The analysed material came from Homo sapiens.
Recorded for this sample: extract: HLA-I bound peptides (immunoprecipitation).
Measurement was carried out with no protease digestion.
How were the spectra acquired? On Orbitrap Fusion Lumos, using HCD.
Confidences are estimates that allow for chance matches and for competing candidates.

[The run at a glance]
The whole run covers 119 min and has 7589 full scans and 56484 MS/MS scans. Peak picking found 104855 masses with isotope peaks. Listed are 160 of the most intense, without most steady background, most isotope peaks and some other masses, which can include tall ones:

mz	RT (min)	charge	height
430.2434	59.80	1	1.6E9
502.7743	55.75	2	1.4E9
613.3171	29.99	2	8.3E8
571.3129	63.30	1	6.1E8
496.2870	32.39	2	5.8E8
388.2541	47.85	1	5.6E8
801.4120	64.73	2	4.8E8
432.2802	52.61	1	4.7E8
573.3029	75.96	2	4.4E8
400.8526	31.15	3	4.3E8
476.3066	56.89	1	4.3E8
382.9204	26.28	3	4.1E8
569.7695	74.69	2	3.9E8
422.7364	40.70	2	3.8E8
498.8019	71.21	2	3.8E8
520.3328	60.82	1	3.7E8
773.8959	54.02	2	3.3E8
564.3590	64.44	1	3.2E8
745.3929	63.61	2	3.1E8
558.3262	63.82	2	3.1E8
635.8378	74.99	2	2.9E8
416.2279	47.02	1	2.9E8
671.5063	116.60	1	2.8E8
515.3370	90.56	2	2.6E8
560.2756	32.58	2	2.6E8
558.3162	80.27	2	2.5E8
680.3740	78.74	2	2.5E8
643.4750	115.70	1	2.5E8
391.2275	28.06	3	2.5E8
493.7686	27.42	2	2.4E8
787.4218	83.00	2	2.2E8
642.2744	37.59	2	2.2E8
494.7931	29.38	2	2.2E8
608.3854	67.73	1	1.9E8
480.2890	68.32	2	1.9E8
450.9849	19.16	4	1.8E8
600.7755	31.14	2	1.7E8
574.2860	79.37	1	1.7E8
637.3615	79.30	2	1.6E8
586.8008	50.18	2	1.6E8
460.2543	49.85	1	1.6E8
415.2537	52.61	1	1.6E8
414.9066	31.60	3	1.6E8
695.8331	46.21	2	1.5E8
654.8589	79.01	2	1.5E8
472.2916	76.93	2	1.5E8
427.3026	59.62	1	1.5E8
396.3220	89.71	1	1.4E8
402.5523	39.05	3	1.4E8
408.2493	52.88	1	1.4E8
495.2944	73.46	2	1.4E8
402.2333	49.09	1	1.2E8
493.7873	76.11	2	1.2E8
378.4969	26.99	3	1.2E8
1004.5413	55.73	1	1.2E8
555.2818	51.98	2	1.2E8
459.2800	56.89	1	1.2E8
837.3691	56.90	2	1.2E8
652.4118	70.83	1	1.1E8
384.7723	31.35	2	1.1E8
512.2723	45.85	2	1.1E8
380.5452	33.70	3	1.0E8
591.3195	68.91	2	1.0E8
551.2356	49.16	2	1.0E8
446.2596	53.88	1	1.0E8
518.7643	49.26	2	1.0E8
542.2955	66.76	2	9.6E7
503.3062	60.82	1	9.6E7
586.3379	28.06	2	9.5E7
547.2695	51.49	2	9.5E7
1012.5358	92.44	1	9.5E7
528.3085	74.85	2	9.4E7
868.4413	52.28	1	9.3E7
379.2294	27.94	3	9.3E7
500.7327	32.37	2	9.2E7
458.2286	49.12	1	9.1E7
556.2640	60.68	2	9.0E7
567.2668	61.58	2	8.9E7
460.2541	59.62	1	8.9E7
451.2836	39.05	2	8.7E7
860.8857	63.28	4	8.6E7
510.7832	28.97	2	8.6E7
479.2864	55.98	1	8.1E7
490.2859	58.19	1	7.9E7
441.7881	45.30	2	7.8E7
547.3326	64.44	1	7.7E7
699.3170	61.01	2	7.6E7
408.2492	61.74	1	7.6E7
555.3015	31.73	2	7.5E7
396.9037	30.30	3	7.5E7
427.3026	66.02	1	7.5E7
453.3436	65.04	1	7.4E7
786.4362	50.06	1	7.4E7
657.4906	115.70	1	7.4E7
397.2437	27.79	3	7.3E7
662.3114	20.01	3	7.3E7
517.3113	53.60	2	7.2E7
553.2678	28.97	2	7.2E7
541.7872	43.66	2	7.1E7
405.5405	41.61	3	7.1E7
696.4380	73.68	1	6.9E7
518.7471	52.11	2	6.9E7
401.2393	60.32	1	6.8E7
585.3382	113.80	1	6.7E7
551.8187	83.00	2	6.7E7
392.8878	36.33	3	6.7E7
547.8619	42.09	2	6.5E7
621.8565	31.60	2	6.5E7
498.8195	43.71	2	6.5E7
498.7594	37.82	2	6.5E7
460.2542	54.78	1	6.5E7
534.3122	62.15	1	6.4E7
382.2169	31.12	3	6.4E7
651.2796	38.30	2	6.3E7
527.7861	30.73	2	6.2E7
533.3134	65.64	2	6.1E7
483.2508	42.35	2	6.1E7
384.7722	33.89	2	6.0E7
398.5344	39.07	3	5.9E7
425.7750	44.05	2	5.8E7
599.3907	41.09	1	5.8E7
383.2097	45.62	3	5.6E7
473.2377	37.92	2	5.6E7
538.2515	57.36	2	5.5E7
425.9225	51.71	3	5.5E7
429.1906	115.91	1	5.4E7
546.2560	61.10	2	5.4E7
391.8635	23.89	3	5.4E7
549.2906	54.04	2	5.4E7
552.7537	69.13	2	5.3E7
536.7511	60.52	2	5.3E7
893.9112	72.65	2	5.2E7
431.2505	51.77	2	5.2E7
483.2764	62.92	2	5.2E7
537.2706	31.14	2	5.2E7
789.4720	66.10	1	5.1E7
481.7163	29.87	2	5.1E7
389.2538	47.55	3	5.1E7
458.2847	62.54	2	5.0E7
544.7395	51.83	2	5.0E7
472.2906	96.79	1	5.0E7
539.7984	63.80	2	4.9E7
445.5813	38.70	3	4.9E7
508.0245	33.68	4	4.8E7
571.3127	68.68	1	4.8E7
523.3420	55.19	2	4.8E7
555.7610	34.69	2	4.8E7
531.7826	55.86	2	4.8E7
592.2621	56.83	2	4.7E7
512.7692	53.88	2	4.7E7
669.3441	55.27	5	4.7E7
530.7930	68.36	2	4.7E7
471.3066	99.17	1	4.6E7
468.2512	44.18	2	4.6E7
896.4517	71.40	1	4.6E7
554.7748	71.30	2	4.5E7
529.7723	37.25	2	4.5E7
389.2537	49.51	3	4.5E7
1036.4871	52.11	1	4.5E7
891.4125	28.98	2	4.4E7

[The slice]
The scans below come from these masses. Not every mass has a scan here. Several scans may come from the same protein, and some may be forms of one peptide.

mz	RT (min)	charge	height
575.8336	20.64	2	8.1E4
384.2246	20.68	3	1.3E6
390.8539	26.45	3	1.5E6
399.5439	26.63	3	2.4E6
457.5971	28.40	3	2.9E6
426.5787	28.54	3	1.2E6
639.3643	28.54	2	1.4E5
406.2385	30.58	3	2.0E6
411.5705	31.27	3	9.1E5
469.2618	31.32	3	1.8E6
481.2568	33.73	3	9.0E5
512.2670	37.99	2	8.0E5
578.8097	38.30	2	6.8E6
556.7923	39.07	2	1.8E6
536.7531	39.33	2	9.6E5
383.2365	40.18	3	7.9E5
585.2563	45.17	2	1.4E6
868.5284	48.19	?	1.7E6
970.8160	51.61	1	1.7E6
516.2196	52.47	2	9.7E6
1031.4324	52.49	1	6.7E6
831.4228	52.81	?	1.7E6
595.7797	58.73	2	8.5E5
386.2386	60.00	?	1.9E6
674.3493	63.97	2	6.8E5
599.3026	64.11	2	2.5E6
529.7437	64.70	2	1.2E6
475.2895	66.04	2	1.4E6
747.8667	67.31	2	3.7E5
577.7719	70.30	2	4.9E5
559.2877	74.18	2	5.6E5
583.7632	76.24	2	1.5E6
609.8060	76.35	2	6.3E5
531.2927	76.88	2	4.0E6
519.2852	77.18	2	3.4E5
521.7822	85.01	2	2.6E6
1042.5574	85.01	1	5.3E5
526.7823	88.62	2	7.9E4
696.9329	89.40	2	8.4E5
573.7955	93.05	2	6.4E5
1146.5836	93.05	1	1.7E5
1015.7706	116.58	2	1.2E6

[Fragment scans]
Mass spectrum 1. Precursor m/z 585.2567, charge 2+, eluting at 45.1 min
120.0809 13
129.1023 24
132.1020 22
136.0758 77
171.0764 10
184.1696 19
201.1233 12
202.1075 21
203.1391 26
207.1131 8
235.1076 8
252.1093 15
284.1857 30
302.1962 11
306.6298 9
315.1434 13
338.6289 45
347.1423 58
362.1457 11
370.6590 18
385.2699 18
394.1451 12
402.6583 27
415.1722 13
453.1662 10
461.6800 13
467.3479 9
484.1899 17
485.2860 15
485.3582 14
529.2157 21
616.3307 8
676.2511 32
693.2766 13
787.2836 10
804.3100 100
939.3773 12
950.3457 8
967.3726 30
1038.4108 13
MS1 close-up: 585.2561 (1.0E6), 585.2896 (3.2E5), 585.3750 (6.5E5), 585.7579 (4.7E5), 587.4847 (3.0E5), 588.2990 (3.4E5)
Ranking:
1) NHYNM[Oxidation]QYAL | 99%
Source protein: Periodic tryptophan protein 2 homolog (PWP2, Q15269)
Annotated peaks:
ion	m/z
y1	132.1020
Y immonium	136.0758
y2	203.1391
YA-28 internal	207.1131
YA internal	235.1076
b2	252.1093
b5^2	338.6289
b6-17^2	394.1451
b6^2	402.6583
b3	415.1722
b7^2	484.1899
b4	529.2157
b5	676.2511
b6-17	787.2836
b6	804.3100
a7	939.3773
b7-17	950.3457
b7	967.3726
b8	1038.4108

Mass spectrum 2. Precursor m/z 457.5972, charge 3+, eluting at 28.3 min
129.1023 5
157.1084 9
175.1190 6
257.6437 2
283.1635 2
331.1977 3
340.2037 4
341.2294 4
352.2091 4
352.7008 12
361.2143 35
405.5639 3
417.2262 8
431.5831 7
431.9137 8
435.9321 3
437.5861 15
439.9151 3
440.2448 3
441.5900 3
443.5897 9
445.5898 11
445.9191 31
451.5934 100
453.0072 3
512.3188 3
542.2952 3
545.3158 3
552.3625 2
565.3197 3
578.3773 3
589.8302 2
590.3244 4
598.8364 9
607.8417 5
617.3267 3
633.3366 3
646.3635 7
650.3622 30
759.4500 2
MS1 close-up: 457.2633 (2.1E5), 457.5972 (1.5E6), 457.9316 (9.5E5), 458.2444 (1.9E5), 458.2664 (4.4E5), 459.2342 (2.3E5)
Ranking:
1) RIAPPDRRFSR | 99%
Source protein: Nuclear envelope pore membrane protein POM 121 (POM121, Q96HA1) (or a close relative)
Annotated peaks:
ion	m/z
y1-18	157.1084
y1	175.1190
y4^2	283.1635
b3	341.2294
y5-18^2	352.2091
y5-17^2	352.7008
y5^2	361.2143
y10^3	405.5639
precursor-18^3	451.5934
y9-18^2	542.2952
y4	565.3197
b10-18^2	589.8302
b10-17^2	590.3244
b10^2	598.8364
y10^2	607.8417
b6-17	633.3366
b6	650.3622
Probably mixed in: RM[Oxidation]LPPLTKNQR, charge 3, m/z 457.26; its peaks: b3 417.2262, y4 545.3158, y5 646.3635, y6 759.4500

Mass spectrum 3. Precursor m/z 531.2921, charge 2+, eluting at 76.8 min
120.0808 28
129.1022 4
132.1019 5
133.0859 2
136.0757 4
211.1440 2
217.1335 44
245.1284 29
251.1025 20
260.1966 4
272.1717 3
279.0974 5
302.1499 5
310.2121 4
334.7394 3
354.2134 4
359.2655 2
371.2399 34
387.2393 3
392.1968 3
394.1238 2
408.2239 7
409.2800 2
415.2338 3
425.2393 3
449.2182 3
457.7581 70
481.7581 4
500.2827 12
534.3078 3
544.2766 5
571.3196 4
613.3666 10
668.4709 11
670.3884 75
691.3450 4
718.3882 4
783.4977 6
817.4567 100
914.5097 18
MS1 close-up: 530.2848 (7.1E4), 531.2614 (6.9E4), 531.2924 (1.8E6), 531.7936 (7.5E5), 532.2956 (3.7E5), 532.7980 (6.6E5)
Ranking:
1) FPFGLEPRV | 99%
Source protein: Betaine--homocysteine S-methyltransferase 1 (BHMT, Q93088)
Annotated peaks:
ion	m/z
F immonium	120.0808
a2	217.1335
b2	245.1284
PFG internal	302.1499
y3-17	354.2134
y3	371.2399
b3	392.1968
PFGL internal	415.2338
b4	449.2182
y8^2	457.7581
y4	500.2827
PFGLE internal	544.2766
y5	613.3666
y6	670.3884
b6	691.3450
y7	817.4567
y8	914.5097
Probably mixed in: DYDPLVVKL, charge 2, m/z 531.30; its peaks: y1 132.1019, y2 260.1966, b2 279.0974, y3 359.2655, b3 394.1238, y6 668.4709, y7 783.4977

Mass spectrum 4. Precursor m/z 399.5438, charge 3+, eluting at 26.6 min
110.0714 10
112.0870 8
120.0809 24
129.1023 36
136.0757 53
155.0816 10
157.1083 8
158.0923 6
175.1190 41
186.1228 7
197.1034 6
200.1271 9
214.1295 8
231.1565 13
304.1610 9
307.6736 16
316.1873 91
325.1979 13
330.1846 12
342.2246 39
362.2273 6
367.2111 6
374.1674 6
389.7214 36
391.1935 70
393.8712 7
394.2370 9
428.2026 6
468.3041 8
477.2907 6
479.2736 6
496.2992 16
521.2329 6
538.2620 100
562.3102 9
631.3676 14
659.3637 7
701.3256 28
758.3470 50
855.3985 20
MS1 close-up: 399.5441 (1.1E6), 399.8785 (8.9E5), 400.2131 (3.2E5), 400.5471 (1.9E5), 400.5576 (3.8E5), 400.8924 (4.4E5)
Ranking:
1) RGKPGYFSER | 99%
Source protein: ATP-dependent RNA helicase DDX3Y (DDX3Y, O15523)
Annotated peaks:
ion	m/z
R-17 immonium	112.0870
F immonium	120.0809
Y immonium	136.0757
PG internal	155.0816
y1-18	157.1083
y1-17	158.0923
y1	175.1190
GK internal	186.1228
b2-17	197.1034
b2	214.1295
y2	304.1610
b3-17	325.1979
b6^2	330.1846
b3	342.2246
y3-17	374.1674
y3	391.1935
precursor-17^3	393.8712
y7^2	428.2026
a5	468.3041
b5-17	479.2736
b5	496.2992
y4-17	521.2329
y4	538.2620
a6	631.3676
b6	659.3637
y5	701.3256
y6	758.3470
y7	855.3985

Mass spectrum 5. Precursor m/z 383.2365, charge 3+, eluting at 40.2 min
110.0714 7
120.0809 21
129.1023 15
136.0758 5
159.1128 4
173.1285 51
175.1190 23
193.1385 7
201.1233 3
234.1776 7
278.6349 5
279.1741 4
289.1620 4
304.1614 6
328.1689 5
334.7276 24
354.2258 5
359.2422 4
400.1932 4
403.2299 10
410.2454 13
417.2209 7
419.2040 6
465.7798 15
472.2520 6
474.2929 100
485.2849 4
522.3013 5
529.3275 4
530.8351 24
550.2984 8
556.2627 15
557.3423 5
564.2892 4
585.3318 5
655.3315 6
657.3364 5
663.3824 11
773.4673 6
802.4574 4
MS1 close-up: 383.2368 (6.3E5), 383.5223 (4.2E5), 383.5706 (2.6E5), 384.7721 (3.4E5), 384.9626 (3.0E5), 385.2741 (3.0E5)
Ranking:
1) SLKRLFVER | 99%
Source protein: Brain mitochondrial carrier protein 1 (SLC25A14, O95258)
Annotated peaks:
ion	m/z
F immonium	120.0809
a2	173.1285
y1	175.1190
b2	201.1233
y2	304.1614
y8^3	354.2258
y3	403.2299
y6^2	410.2454
y7-17^2	465.7798
y7^2	474.2929
y8^2	530.8351
y4	550.2984
y5	663.3824
y6-17	802.4574

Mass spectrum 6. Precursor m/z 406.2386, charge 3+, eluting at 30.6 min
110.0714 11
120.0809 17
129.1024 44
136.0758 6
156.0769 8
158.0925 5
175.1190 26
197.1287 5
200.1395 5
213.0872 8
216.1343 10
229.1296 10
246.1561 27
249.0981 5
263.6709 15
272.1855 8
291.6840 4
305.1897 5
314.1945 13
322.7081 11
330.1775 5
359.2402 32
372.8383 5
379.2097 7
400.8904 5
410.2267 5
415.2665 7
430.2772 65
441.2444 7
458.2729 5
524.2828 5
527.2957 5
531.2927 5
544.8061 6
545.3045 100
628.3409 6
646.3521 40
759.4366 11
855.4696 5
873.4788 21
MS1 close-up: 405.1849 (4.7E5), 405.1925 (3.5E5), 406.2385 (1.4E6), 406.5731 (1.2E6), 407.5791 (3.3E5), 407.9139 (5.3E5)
Ranking:
1) KSKNLTDAIAR | 99%
Source protein: Enhancer of mRNA-decapping protein 4 (EDC4, Q6P2E9)
Annotated peaks:
ion	m/z
y1-17	158.0925
y1	175.1190
b2	216.1343
y2-17	229.1296
y2	246.1561
SKN internal	330.1775
y3	359.2402
y4	430.2772
b4-17	441.2444
b4	458.2729
y5-18	527.2957
y10^2	544.8061
y5	545.3045
y6-18	628.3409
y6	646.3521
y7	759.4366
y8-18	855.4696
y8	873.4788

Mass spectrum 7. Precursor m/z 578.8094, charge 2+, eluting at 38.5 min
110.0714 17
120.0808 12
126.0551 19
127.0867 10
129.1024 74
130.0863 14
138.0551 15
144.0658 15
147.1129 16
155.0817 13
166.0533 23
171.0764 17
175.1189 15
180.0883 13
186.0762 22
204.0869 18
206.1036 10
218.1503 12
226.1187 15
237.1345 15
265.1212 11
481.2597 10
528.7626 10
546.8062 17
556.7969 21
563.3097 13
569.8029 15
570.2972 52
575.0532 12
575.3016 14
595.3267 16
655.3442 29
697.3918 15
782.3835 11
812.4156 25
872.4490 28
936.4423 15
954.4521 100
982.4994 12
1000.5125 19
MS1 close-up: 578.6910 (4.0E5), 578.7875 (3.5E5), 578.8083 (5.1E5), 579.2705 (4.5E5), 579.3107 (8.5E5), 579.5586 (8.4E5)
Ranking:
1) RYYTPTISR | 55%
Source protein: Proteasome subunit beta type-2 (PSMB2, P49721), if the peptide is right
Annotated peaks:
ion	m/z
y1	175.1189
precursor-18^2	569.8029
precursor-17^2	570.2972
b6	782.3835
b8	982.4994
y8	1000.5125

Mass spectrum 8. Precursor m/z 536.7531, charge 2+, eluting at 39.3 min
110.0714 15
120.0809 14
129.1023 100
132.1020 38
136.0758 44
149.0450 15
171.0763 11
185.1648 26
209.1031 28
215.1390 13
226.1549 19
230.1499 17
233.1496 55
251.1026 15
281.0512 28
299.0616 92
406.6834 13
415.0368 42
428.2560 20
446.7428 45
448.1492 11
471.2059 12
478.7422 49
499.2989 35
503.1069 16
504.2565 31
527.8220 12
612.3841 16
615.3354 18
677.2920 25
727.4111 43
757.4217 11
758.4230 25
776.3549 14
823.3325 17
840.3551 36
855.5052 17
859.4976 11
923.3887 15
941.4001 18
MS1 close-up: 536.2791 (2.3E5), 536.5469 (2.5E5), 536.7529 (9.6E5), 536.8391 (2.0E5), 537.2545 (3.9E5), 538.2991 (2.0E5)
Ranking:
1) TKM[Oxidation]QGDYTL | 99%
Source protein: Phosphatidylinositol 3-kinase regulatory subunit gamma (PIK3R3, Q92569)
Annotated peaks:
ion	m/z
y1	132.1020
Y immonium	136.0758
y2-18	215.1390
b2	230.1499
y2	233.1496
M[Oxidation]QGD internal	448.1492
b8^2	471.2059
b6	677.2920
b7-64	776.3549
b7-17	823.3325
b7	840.3551
b8-18	923.3887
b8	941.4001
Probably mixed in: AFKDIPVQR, charge 2, m/z 537.31; its peaks: y4 499.2989, y5 612.3841, y6 727.4111, y7 855.5052

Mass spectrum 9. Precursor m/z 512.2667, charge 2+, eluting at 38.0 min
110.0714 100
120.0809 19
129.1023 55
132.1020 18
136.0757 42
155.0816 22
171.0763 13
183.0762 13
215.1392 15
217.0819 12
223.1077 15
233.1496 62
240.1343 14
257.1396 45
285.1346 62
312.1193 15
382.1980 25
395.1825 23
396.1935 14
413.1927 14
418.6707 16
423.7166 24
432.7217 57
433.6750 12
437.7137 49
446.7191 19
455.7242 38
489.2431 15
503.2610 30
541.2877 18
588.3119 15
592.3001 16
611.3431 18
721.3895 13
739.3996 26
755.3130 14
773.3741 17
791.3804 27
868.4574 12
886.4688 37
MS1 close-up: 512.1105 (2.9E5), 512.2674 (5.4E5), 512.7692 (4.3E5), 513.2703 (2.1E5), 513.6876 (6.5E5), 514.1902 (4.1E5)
Ranking:
1) HFQKSYTL | 99%
Source protein: Intraflagellar transport protein 27 homolog (IFT27, Q9BW83)
Annotated peaks:
ion	m/z
H immonium	110.0714
F immonium	120.0809
y1	132.1020
Y immonium	136.0757
y2-18	215.1392
y2	233.1496
a2	257.1396
b2	285.1346
b3-18	395.1825
b6^2	396.1935
b3	413.1927
b7-18^2	437.7137
b7^2	446.7191
precursor-18^2	503.2610
b4	541.2877
y5	611.3431
y6-18	721.3895
y6	739.3996
b6-18	773.3741
b6	791.3804
y7-18	868.4574
y7	886.4688

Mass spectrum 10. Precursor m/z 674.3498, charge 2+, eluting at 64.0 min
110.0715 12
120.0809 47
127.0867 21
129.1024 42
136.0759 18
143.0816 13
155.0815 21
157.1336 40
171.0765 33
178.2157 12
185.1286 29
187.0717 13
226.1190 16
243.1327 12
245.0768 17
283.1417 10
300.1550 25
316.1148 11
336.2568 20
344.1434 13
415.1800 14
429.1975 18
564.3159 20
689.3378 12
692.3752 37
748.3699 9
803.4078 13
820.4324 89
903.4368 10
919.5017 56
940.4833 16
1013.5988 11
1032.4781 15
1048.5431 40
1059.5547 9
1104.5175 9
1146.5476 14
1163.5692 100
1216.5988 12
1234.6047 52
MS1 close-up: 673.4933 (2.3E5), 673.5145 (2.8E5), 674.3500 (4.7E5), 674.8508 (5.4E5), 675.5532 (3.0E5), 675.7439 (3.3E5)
Ranking:
1) IADEVQQRFEL | 99%
Source protein: L-2-hydroxyglutarate dehydrogenase, mitochondrial (L2HGDH, Q9H9P8)
Annotated peaks:
ion	m/z
F immonium	120.0809
a2	157.1336
b2	185.1286
AD internal	187.0717
y2-18	243.1327
DE internal	245.0768
b3	300.1550
ADE internal	316.1148
DEV internal	344.1434
ADEV internal	415.1800
b4	429.1975
y4	564.3159
y5	692.3752
y6-17	803.4078
y6	820.4324
y7	919.5017
b8	940.4833
y8	1048.5431
y9-17	1146.5476
y9	1163.5692
b10	1216.5988
y10	1234.6047

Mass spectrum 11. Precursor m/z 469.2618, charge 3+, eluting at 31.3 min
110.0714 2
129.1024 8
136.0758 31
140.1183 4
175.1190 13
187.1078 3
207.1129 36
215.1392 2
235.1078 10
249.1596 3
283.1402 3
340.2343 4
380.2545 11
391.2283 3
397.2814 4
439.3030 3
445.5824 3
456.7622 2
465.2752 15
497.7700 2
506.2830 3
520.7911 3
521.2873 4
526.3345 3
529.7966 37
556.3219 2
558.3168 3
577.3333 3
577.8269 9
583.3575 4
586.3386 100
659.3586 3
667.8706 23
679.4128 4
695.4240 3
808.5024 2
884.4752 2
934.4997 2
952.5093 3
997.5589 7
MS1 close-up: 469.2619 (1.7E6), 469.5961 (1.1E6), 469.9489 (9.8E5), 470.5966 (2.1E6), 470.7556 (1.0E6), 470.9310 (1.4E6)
Ranking:
1) AYLESKRFVHR | 99%
Source protein: Focal adhesion kinase 1 (PTK2, Q05397)
Annotated peaks:
ion	m/z
H immonium	110.0714
Y immonium	136.0758
y1	175.1190
a2	207.1129
b2	235.1078
y9^3	391.2283
y10^3	445.5824
y7-17^2	456.7622
y7^2	465.2752
y8-18^2	520.7911
y8-17^2	521.2873
y8^2	529.7966
y4	558.3168
y9-18^2	577.3333
y9-17^2	577.8269
y9^2	586.3386
y10-17^2	659.3586
y10^2	667.8706

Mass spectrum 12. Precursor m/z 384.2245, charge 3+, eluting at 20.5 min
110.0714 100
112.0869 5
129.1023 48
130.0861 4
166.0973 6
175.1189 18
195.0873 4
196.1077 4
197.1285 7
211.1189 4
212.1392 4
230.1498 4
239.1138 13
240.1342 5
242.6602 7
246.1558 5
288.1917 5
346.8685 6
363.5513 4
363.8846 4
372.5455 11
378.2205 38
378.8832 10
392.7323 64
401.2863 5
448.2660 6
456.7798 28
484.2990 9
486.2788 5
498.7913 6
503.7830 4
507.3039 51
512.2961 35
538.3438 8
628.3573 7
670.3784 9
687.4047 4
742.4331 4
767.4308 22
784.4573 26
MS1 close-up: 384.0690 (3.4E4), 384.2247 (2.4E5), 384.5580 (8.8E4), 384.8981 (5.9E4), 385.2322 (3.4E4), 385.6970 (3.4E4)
Ranking:
1) HTKPWVRAR | 99%
Source protein: Betaine--homocysteine S-methyltransferase 1 (BHMT, Q93088)
Annotated peaks:
ion	m/z
H immonium	110.0714
R-17 immonium	112.0869
y1	175.1189
a2	211.1189
TK-18 internal	212.1392
TK internal	230.1498
b2	239.1138
y2	246.1558
precursor-18^3	378.2205
y6^2	392.7323
y7-17^2	448.2660
y7^2	456.7798
y4-17	484.2990
y8-17^2	498.7913
y8^2	507.3039
y5-17	670.3784
y5	687.4047
y6-17	767.4308
y6	784.4573

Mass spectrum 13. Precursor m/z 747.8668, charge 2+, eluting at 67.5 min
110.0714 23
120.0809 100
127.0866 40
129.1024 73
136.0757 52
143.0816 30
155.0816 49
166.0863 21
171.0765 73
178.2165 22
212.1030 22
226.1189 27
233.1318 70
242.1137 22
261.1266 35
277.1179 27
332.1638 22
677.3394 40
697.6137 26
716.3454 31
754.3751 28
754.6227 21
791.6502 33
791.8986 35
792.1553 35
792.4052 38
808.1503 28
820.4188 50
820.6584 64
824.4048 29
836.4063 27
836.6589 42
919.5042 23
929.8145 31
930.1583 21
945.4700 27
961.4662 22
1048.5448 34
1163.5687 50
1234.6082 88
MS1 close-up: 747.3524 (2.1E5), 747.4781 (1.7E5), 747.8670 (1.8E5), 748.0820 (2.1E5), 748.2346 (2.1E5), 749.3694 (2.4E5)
Against scan 10, this peptide measures about 147.03 Da heavier. The peaks in common include scan 10's y6, y7, y8 and y9. Shifted by that mass: that scan's b2 to 332.1638 (b3 here).
Ranking:
1) M[Oxidation]IADEVQQRFEL | 99%
Source protein: L-2-hydroxyglutarate dehydrogenase, mitochondrial (L2HGDH, Q9H9P8)
Annotated peaks:
ion	m/z
F immonium	120.0809
a2	233.1318
b2	261.1266
b3	332.1638
y6	820.4188
y7	919.5042
y8	1048.5448
y9	1163.5687
b10	1234.6082

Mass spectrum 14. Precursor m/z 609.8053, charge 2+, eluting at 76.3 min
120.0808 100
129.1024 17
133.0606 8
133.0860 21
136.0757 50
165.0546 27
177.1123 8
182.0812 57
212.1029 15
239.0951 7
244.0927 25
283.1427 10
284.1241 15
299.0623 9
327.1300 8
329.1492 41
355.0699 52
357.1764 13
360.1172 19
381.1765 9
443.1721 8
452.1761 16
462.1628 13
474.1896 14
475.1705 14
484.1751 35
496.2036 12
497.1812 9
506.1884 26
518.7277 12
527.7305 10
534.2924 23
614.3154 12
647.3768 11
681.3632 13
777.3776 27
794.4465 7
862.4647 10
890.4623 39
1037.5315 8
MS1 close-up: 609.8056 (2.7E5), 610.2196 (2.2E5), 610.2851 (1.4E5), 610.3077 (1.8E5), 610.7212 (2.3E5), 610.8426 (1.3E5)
Ranking:
1) DQLKEYLFY | 95%
Source protein: Sorting nexin-4 (SNX4, O95219)
Annotated peaks:
ion	m/z
F immonium	120.0808
Y immonium	136.0757
y1	182.0812
b2	244.0927
y2	329.1492
b3	357.1764
LKEY internal	534.2924
b5	614.3154
b6	777.3776
a7	862.4647
b7	890.4623
b8	1037.5315

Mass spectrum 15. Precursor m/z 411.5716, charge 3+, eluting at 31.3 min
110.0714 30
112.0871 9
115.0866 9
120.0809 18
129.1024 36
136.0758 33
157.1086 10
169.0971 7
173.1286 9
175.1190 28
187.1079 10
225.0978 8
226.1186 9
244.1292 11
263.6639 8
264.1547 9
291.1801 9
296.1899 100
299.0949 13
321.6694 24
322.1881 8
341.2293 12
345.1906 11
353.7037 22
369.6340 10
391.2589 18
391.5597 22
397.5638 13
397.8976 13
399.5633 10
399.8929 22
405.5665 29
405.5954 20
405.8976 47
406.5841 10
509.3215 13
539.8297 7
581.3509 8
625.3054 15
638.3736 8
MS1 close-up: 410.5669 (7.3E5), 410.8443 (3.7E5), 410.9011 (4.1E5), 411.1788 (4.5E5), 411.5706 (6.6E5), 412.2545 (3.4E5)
Ranking:
1) RVRDDLRFR | 99%
Source protein: Adenylosuccinate lyase (ADSL, P30566)
Annotated peaks:
ion	m/z
R-17 immonium	112.0871
b2-17^2	120.0809
y1-18	157.1086
y1	175.1190
b4^2	264.1547
y4^2	296.1899
b5^2	321.6694
y2	322.1881
y5-17^2	345.1906
y5^2	353.7037
precursor-18^3	405.5665
precursor-17^3	405.8976
b5-17	625.3054

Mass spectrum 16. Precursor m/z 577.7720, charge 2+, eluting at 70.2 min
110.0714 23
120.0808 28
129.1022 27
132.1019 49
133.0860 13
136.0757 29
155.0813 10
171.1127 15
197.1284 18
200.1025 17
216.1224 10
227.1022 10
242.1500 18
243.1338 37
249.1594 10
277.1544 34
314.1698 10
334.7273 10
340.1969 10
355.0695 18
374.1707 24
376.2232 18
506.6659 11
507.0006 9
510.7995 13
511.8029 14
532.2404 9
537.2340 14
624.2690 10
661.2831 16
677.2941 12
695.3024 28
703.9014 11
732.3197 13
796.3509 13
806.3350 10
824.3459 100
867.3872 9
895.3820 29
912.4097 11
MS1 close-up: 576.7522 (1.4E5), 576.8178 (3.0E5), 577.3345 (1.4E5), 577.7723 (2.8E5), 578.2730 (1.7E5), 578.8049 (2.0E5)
Ranking:
1) YPFESAEAQL | 98%
Source protein: Ribonucleoside-diphosphate reductase large subunit (RRM1, P23921)
Annotated peaks:
ion	m/z
F immonium	120.0808
y1	132.1019
Y immonium	136.0757
AQ internal	200.1025
y2-18	242.1500
y2-17	243.1338
y3-17	314.1698
PFE internal	374.1707
PFESA internal	532.2404
b4	537.2340
b5	624.2690
PFESAE internal	661.2831
b6-18	677.2941
b6	695.3024
a7	796.3509
b7-18	806.3350
b7	824.3459
a8	867.3872
b8	895.3820

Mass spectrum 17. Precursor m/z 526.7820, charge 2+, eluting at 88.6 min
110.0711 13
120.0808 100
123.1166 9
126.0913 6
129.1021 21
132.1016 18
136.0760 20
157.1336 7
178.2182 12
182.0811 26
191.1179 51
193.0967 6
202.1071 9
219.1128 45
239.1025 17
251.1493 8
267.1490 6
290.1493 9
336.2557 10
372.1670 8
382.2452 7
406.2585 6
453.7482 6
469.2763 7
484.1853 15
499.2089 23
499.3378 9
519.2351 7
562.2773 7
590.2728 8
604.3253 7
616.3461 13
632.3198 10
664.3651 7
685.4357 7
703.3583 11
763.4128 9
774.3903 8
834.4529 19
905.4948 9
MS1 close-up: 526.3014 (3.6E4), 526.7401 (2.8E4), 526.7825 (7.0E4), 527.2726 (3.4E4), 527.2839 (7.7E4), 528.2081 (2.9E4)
Ranking:
1) FAAFFSHIL | 99%
Source protein: HEAT repeat-containing protein 5A (HEATR5A, Q86XA9)
Annotated peaks:
ion	m/z
H immonium	110.0711
F immonium	120.0808
y1	132.1016
a2	191.1179
b2	219.1128
HI internal	251.1493
b3	290.1493
FSH internal	372.1670
y3	382.2452
y4	469.2763
FFSH internal	519.2351
y5	616.3461
y6	763.4128
y7	834.4529
y8	905.4948

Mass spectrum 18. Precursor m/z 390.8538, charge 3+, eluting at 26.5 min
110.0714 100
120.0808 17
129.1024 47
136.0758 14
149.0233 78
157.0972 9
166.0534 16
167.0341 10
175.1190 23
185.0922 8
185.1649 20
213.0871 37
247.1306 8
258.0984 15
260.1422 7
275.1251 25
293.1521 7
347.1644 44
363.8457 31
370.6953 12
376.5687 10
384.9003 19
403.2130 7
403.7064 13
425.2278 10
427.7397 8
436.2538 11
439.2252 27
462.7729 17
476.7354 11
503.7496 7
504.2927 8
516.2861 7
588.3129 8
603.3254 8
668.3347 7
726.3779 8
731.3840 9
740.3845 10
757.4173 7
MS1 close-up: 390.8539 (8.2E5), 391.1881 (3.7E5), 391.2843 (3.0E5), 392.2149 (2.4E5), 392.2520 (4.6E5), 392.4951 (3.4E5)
Ranking:
1) HHFDRIAQM[Oxidation] | 99%
Source protein: MOB kinase activator 3A (MOB3A, Q96BX8)
Annotated peaks:
ion	m/z
H immonium	110.0714
F immonium	120.0808
y1	166.0534
a2	247.1306
b2	275.1251
b5^2	347.1644
b6^2	403.7064
b7^2	439.2252

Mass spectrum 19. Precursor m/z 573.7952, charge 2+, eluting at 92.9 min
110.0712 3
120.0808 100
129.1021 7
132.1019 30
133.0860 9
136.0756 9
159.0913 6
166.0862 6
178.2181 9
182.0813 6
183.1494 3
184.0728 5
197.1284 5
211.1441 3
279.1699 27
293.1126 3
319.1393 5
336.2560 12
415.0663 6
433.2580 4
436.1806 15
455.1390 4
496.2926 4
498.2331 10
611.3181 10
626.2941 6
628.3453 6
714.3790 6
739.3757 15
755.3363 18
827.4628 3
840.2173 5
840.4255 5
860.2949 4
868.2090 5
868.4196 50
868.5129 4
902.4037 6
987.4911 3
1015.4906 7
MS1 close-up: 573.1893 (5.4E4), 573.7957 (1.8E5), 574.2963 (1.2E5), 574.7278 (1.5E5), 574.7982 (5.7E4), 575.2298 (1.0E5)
Ranking:
1) IPVWDQEFL | 99%
Source protein: S-phase kinase-associated protein 1 (SKP1, P63208)
Annotated peaks:
ion	m/z
F immonium	120.0808
y1	132.1019
W immonium	159.0913
a2	183.1494
PV internal	197.1284
b2	211.1441
y2	279.1699
b4	496.2926
PVWD internal	498.2331
b5	611.3181
PVWDQ internal	626.2941
b6	739.3757
PVWDQE internal	755.3363
a7	840.4255
b7	868.4196
a8	987.4911
b8	1015.4906

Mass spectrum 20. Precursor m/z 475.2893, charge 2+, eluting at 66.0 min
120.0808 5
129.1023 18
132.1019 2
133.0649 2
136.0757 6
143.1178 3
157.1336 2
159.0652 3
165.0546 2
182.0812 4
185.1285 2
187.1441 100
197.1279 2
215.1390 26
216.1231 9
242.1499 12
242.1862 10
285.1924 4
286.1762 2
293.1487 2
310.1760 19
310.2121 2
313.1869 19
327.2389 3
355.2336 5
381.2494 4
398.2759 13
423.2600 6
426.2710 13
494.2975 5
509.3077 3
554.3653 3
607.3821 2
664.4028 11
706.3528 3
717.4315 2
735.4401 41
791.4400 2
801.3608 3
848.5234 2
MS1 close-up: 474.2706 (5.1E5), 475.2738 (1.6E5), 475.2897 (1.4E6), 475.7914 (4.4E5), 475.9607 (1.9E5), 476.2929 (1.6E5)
Ranking:
1) TLAGLALKY | 99%
Source protein: LysM and putative peptidoglycan-binding domain-containing protein 1 (LYSMD1, Q96S90)
Annotated peaks:
ion	m/z
Y immonium	136.0757
LA-28 internal	157.1336
y1	182.0812
LA internal	185.1285
a2	187.1441
b2-18	197.1279
b2	215.1390
LAG internal	242.1499
LK internal	242.1862
b3	286.1762
y2-17	293.1487
y2	310.1760
AGLA internal	313.1869
LAGL internal	355.2336
y3	423.2600
y4	494.2975
b6-18	509.3077
y5	607.3821
y6	664.4028
y7	735.4401
y8	848.5234

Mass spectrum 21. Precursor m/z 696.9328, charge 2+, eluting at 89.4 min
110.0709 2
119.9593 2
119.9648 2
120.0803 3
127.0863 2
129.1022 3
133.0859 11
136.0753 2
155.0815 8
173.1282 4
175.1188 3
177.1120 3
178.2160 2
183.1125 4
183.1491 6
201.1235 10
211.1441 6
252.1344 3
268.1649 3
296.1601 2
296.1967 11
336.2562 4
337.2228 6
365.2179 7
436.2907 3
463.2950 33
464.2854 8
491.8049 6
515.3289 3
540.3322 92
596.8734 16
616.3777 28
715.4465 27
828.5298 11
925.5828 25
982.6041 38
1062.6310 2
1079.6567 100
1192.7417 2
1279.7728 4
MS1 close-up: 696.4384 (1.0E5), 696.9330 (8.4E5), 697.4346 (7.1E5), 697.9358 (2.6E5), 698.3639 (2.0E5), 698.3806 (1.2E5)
Ranking:
1) ISLPGPLVTNLLR | 99%
Source protein: Endothelial cell-selective adhesion molecule (ESAM, Q96AP7)
Annotated peaks:
ion	m/z
PG-28 internal	127.0863
PG internal	155.0815
a2	173.1282
y1	175.1188
b2-18	183.1125
LP-28 internal	183.1491
b2	201.1235
LP internal	211.1441
PGP internal	252.1344
LPG internal	268.1649
b3-18	296.1967
LPGP internal	365.2179
y8^2	463.2950
PGPLV internal	464.2854
y9^2	491.8049
y4	515.3289
y10^2	540.3322
y11^2	596.8734
y5	616.3777
y6	715.4465
y7	828.5298
y8	925.5828
y9	982.6041
y10-17	1062.6310
y10	1079.6567
y11	1192.7417
y12	1279.7728

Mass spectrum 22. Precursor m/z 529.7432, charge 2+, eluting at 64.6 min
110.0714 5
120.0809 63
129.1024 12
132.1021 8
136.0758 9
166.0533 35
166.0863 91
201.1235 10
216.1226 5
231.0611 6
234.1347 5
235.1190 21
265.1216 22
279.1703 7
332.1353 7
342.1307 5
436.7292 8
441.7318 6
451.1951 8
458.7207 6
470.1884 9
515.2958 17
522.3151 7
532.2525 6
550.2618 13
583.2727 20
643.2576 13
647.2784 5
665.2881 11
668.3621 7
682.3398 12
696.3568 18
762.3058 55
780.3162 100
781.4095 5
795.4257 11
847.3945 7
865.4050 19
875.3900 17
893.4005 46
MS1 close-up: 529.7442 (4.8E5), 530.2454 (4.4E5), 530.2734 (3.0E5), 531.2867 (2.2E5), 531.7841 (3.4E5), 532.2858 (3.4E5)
Ranking:
1) HPDTVDDLF | 99%
Source protein: Transportin-3 (TNPO3, Q9Y5L0)
Annotated peaks:
ion	m/z
H immonium	110.0714
F immonium	120.0809
y1	166.0863
TV internal	201.1235
DD internal	231.0611
b2	235.1190
y2	279.1703
b3-18	332.1353
b4	451.1951
b5-18	532.2525
b5	550.2618
PDTVDD internal	643.2576
b6-18	647.2784
b6	665.2881
b7-18	762.3058
b7	780.3162
a8	865.4050
b8-18	875.3900
b8	893.4005

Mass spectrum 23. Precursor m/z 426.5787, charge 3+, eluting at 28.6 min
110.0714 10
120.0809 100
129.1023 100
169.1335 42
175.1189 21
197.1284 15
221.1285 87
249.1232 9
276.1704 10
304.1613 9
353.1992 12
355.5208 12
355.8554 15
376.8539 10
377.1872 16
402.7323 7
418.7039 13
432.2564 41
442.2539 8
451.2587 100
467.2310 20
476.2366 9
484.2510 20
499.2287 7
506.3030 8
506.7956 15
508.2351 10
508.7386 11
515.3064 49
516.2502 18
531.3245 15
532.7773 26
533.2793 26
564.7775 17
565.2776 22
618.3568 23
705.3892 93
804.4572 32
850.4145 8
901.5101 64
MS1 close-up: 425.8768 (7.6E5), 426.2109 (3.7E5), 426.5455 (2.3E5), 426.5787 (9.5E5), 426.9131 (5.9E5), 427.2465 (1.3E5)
Ranking:
1) TFKPVSSVKER | 99%
Source protein: Zinc finger protein 518A (ZNF518A, Q6AHZ1)
Annotated peaks:
ion	m/z
F immonium	120.0809
PV-28 internal	169.1335
y1	175.1189
PV internal	197.1284
a2	221.1285
b2	249.1232
FK internal	276.1704
y2	304.1613
y6^2	353.1992
y7^2	402.7323
y3	432.2564
y8-18^2	442.2539
y8^2	451.2587
y9-18^2	506.3030
y9-17^2	506.7956
y9^2	515.3064
y4	531.3245
y5	618.3568
y6	705.3892
y7	804.4572
y8	901.5101

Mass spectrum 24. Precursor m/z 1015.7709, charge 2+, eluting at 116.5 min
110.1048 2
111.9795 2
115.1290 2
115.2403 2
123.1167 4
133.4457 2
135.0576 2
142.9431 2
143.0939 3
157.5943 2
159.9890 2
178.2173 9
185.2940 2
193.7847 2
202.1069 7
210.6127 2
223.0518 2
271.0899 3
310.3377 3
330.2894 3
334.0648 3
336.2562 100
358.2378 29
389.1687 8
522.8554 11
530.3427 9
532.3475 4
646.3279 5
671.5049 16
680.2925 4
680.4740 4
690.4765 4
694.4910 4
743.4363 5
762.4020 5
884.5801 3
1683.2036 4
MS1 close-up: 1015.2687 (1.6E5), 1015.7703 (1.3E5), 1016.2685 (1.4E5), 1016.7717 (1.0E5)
Ranking: not identified

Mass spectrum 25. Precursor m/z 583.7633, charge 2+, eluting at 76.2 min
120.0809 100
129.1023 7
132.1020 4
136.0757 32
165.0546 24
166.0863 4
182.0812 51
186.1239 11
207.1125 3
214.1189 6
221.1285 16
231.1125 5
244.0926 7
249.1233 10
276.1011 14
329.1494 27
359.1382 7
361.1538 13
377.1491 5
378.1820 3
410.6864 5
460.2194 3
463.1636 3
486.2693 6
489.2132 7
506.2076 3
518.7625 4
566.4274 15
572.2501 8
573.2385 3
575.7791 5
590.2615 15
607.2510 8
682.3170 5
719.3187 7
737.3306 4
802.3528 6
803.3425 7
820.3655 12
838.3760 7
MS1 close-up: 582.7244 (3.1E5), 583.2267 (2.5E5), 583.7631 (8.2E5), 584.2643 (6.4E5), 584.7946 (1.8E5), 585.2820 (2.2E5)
Ranking:
1) NVM[Oxidation]QTFTFY | 99%
Source protein: Betaine--homocysteine S-methyltransferase 1 (BHMT, Q93088)
Annotated peaks:
ion	m/z
F immonium	120.0809
Y immonium	136.0757
y1	182.0812
a2	186.1239
b2	214.1189
TF-28 internal	221.1285
TF-18 internal	231.1125
TF internal	249.1233
M[Oxidation]Q internal	276.1011
y2	329.1494
M[Oxidation]QT-18 internal	359.1382
b3	361.1538
M[Oxidation]QT internal	377.1491
b4	489.2132
b5-18	572.2501
b5-17	573.2385
b5	590.2615
b6-18	719.3187
b6	737.3306
b7-18	820.3655
b7	838.3760

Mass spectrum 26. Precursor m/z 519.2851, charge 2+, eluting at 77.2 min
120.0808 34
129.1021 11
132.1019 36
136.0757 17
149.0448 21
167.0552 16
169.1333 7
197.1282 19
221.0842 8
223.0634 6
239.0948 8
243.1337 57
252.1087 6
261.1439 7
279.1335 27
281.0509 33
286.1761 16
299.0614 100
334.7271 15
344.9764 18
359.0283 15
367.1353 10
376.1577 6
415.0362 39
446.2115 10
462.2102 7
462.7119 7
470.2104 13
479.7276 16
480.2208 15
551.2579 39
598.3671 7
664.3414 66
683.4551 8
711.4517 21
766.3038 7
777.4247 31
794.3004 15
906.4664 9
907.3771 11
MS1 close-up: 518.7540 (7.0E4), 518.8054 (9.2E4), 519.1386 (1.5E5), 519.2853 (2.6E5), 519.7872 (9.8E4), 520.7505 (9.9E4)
Ranking:
1) NHDIALLEL | 99%
Source protein: Coagulation factor IX (F9, P00740)
Annotated peaks:
ion	m/z
y1	132.1019
y2-18	243.1337
b2	252.1087
y2	261.1439
b3	367.1353
b4-18	462.2102
b4	480.2208
b5	551.2579
b6	664.3414
b7	777.4247
b8	906.4664

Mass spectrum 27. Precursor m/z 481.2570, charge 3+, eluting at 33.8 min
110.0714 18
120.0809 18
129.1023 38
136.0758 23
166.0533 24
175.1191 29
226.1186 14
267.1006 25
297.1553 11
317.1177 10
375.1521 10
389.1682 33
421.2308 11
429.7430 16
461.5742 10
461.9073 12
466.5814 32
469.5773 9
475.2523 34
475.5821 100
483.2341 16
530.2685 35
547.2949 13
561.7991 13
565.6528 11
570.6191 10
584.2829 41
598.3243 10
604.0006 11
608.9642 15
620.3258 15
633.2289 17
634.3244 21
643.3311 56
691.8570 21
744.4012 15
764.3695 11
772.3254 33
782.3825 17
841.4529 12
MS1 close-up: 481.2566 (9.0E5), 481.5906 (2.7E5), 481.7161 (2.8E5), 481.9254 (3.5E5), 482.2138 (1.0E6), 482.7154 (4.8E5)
Ranking:
1) RYYTPTISRER | 99%
Source protein: Proteasome subunit beta type-2 (PSMB2, P49721)
Annotated peaks:
ion	m/z
Y immonium	136.0758
y1	175.1191
y7-17^2	421.2308
y7^2	429.7430
precursor-18^3	475.2523
precursor-17^3	475.5821
b3	483.2341
y4-17	530.2685
y4	547.2949
y9^2	561.7991
b4	584.2829
b10^2	634.3244
y10^2	643.3311
y6-17	744.4012
b6-18	764.3695
b6	782.3825
y7-17	841.4529

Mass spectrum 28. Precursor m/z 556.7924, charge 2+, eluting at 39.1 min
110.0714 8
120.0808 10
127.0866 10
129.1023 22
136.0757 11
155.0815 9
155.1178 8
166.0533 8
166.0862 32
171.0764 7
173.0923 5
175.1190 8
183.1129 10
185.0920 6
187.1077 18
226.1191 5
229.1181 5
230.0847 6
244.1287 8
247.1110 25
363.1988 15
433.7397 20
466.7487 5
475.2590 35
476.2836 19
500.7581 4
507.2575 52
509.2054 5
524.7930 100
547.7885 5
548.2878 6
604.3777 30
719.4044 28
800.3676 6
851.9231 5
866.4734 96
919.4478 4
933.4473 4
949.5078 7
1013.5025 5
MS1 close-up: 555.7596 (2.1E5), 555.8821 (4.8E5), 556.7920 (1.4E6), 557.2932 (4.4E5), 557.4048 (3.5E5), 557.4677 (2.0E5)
Ranking:
1) VM[Oxidation]FDKITSR | 99%
Source protein: Ribonucleoside-diphosphate reductase large subunit (RRM1, P23921)
Annotated peaks:
ion	m/z
F immonium	120.0808
y1	175.1190
b2-64	183.1129
DK internal	244.1287
b2	247.1110
y3	363.1988
y7^2	433.7397
y8-64^2	475.2590
y4	476.2836
y8^2	507.2575
b4	509.2054
precursor-64^2	524.7930
precursor-18^2	547.7885
precursor-18^2+i	548.2878
y5	604.3777
y6	719.4044
y7	866.4734
y8-64	949.5078
y8	1013.5025

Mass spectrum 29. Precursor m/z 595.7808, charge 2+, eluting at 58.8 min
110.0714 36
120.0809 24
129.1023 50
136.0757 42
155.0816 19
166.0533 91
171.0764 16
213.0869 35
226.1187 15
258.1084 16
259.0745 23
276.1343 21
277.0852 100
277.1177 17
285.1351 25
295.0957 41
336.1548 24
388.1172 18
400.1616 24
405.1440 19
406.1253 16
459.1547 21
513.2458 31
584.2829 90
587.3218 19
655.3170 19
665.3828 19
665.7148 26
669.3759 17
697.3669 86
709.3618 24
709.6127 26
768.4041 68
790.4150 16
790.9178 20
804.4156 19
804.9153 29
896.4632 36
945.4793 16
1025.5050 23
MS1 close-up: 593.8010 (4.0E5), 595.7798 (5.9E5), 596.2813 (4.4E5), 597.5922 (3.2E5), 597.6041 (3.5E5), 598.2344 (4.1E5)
Ranking:
1) HFDIALAQEM[Oxidation] | 99%
Source protein: HEAT repeat-containing protein 5A (HEATR5A, Q86XA9)
Annotated peaks:
ion	m/z
H immonium	110.0714
F immonium	120.0809
y1	166.0533
QE internal	258.1084
y2-18	277.0852
b2	285.1351
y2	295.0957
b3	400.1616
y3-18	405.1440
y3-17	406.1253
b4	513.2458
b5	584.2829
a6	669.3759
b6	697.3669
b7	768.4041
b8	896.4632
b9	1025.5050

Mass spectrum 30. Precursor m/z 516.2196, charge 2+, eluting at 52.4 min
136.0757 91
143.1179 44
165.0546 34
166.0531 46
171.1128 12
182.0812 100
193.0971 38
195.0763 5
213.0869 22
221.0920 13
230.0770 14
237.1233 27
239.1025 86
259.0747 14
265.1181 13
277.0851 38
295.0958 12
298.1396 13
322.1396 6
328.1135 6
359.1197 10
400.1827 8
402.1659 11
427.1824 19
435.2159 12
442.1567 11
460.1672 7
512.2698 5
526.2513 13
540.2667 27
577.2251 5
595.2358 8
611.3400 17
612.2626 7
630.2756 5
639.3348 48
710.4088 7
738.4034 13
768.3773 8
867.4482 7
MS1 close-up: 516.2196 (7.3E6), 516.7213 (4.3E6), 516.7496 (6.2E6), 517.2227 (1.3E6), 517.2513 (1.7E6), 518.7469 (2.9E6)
Ranking:
1) GLNDETYGY | 99%
Source protein: Sodium/potassium-transporting ATPase subunit beta-1 (ATP1B1, P05026)
Annotated peaks:
ion	m/z
Y immonium	136.0757
a2	143.1179
b2	171.1128
y1	182.0812
y2-18	221.0920
ND internal	230.0770
TY-28 internal	237.1233
y2	239.1025
TY internal	265.1181
TYG internal	322.1396
NDE internal	359.1197
b4	400.1827
y3	402.1659
NDET internal	460.1672
b6-18	612.2626
b6	630.2756

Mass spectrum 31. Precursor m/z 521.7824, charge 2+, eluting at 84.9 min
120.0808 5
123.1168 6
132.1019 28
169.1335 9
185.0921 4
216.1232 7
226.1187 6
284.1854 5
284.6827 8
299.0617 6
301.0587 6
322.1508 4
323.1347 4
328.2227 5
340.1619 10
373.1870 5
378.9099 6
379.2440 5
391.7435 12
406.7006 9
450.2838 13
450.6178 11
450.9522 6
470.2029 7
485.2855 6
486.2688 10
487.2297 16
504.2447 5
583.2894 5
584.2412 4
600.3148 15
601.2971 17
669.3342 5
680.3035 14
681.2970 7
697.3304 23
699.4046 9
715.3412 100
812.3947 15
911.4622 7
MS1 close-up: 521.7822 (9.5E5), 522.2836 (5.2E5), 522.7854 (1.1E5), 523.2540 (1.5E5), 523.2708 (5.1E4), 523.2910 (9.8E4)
Ranking:
1) NPQFLDPVL | 99%
Source protein: Transportin-3 (TNPO3, Q9Y5L0)
Annotated peaks:
ion	m/z
F immonium	120.0808
y1	132.1019
PQ internal	226.1187
b3-18	322.1508
b3-17	323.1347
y3	328.2227
b3	340.1619
PQF internal	373.1870
b4-17	470.2029
PQFL internal	486.2688
b4	487.2297
QFLD internal	504.2447
b5-17	583.2894
b5	600.3148
PQFLD internal	601.2971
b6-18	697.3304
b6	715.3412
b7	812.3947
b8	911.4622

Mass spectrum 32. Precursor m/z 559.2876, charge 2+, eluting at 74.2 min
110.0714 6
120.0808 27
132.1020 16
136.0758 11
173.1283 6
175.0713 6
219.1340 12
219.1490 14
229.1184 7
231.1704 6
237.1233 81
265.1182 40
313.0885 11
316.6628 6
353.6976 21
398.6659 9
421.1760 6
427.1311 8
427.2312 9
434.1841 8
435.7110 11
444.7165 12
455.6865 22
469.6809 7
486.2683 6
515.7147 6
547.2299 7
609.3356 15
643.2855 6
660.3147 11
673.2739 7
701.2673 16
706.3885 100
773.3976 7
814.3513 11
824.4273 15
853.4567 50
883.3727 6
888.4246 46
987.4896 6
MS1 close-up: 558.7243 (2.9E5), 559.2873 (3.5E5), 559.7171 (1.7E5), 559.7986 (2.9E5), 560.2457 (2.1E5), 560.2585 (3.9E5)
Ranking:
1) TYFPSFLSR | 90%
Source protein: Transmembrane protein 214 (TMEM214, Q6NUQ4)
Annotated peaks:
ion	m/z
F immonium	120.0808
Y immonium	136.0758
a2	237.1233
b2	265.1182
y6^2	353.6976
y7^2	427.2312
y5	609.3356
y6	706.3885
y7	853.4567

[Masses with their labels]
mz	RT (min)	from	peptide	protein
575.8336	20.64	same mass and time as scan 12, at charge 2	HTKPWVRAR	BHMT
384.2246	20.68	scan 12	HTKPWVRAR	BHMT
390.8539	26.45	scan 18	HHFDRIAQM[Oxidation]	MOB3A
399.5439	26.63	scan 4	RGKPGYFSER	DDX3Y
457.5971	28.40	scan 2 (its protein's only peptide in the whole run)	RIAPPDRRFSR	POM121 (or a close relative) (rests on one peptide)
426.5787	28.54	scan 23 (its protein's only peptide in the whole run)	TFKPVSSVKER	ZNF518A (rests on one peptide)
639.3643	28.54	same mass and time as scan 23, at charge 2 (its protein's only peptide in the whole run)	TFKPVSSVKER	ZNF518A (rests on one peptide)
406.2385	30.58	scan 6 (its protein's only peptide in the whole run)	KSKNLTDAIAR	EDC4 (rests on one peptide)
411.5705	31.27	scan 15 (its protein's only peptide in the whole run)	RVRDDLRFR	ADSL (rests on one peptide)
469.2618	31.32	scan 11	AYLESKRFVHR	PTK2
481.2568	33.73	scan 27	RYYTPTISRER	PSMB2
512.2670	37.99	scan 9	HFQKSYTL	IFT27
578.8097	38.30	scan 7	RYYTPTISR (uncertain)	PSMB2, if the peptide is right
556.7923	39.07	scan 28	VM[Oxidation]FDKITSR	RRM1
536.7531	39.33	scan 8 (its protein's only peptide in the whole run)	TKM[Oxidation]QGDYTL	PIK3R3 (rests on one peptide)
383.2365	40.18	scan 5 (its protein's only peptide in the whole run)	SLKRLFVER	SLC25A14 (rests on one peptide)
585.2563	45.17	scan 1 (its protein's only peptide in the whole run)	NHYNM[Oxidation]QYAL	PWP2 (rests on one peptide)
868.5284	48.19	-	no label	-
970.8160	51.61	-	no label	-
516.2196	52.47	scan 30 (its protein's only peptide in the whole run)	GLNDETYGY	ATP1B1 (rests on one peptide)
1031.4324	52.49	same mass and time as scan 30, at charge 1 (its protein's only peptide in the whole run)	GLNDETYGY	ATP1B1 (rests on one peptide)
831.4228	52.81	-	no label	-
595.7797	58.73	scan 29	HFDIALAQEM[Oxidation]	HEATR5A
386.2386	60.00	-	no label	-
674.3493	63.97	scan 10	IADEVQQRFEL	L2HGDH
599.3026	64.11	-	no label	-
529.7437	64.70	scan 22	HPDTVDDLF	TNPO3
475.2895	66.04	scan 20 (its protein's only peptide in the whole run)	TLAGLALKY	LYSMD1 (rests on one peptide)
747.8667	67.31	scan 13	M[Oxidation]IADEVQQRFEL	L2HGDH
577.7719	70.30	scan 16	YPFESAEAQL	RRM1
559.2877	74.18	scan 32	TYFPSFLSR	TMEM214
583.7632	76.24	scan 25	NVM[Oxidation]QTFTFY	BHMT
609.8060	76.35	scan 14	DQLKEYLFY	SNX4
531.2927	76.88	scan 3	FPFGLEPRV	BHMT
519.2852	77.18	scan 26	NHDIALLEL	F9
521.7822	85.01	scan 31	NPQFLDPVL	TNPO3
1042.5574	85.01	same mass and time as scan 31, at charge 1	NPQFLDPVL	TNPO3
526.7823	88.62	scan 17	FAAFFSHIL	HEATR5A
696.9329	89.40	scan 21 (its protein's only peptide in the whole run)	ISLPGPLVTNLLR	ESAM (rests on one peptide)
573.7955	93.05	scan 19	IPVWDQEFL	SKP1
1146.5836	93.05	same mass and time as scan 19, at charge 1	IPVWDQEFL	SKP1
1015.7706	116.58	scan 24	no label	-

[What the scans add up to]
- Scans 3, 12 and 25: 3 peptides of Betaine--homocysteine S-methyltransferase 1 (BHMT, Q93088). These scans cover residues 69-77, 267-275 and 338-346 of its 406 residues.
- Scans 10 and 13: 2 peptides of L-2-hydroxyglutarate dehydrogenase, mitochondrial (L2HGDH, Q9H9P8). These scans cover residues 452-463 of its 463 residues.
- Scans 16 and 28: 2 peptides of Ribonucleoside-diphosphate reductase large subunit (RRM1, P23921). These scans cover residues 13-21 and 517-526 of its 792 residues.
- Scans 17 and 29: 2 peptides of HEAT repeat-containing protein 5A (HEATR5A, Q86XA9). These scans cover residues 323-331 and 1241-1250 of its 2040 residues.
- Scans 22 and 31: 2 peptides of Transportin-3 (TNPO3, Q9Y5L0). These scans cover residues 495-503 and 745-753 of its 923 residues.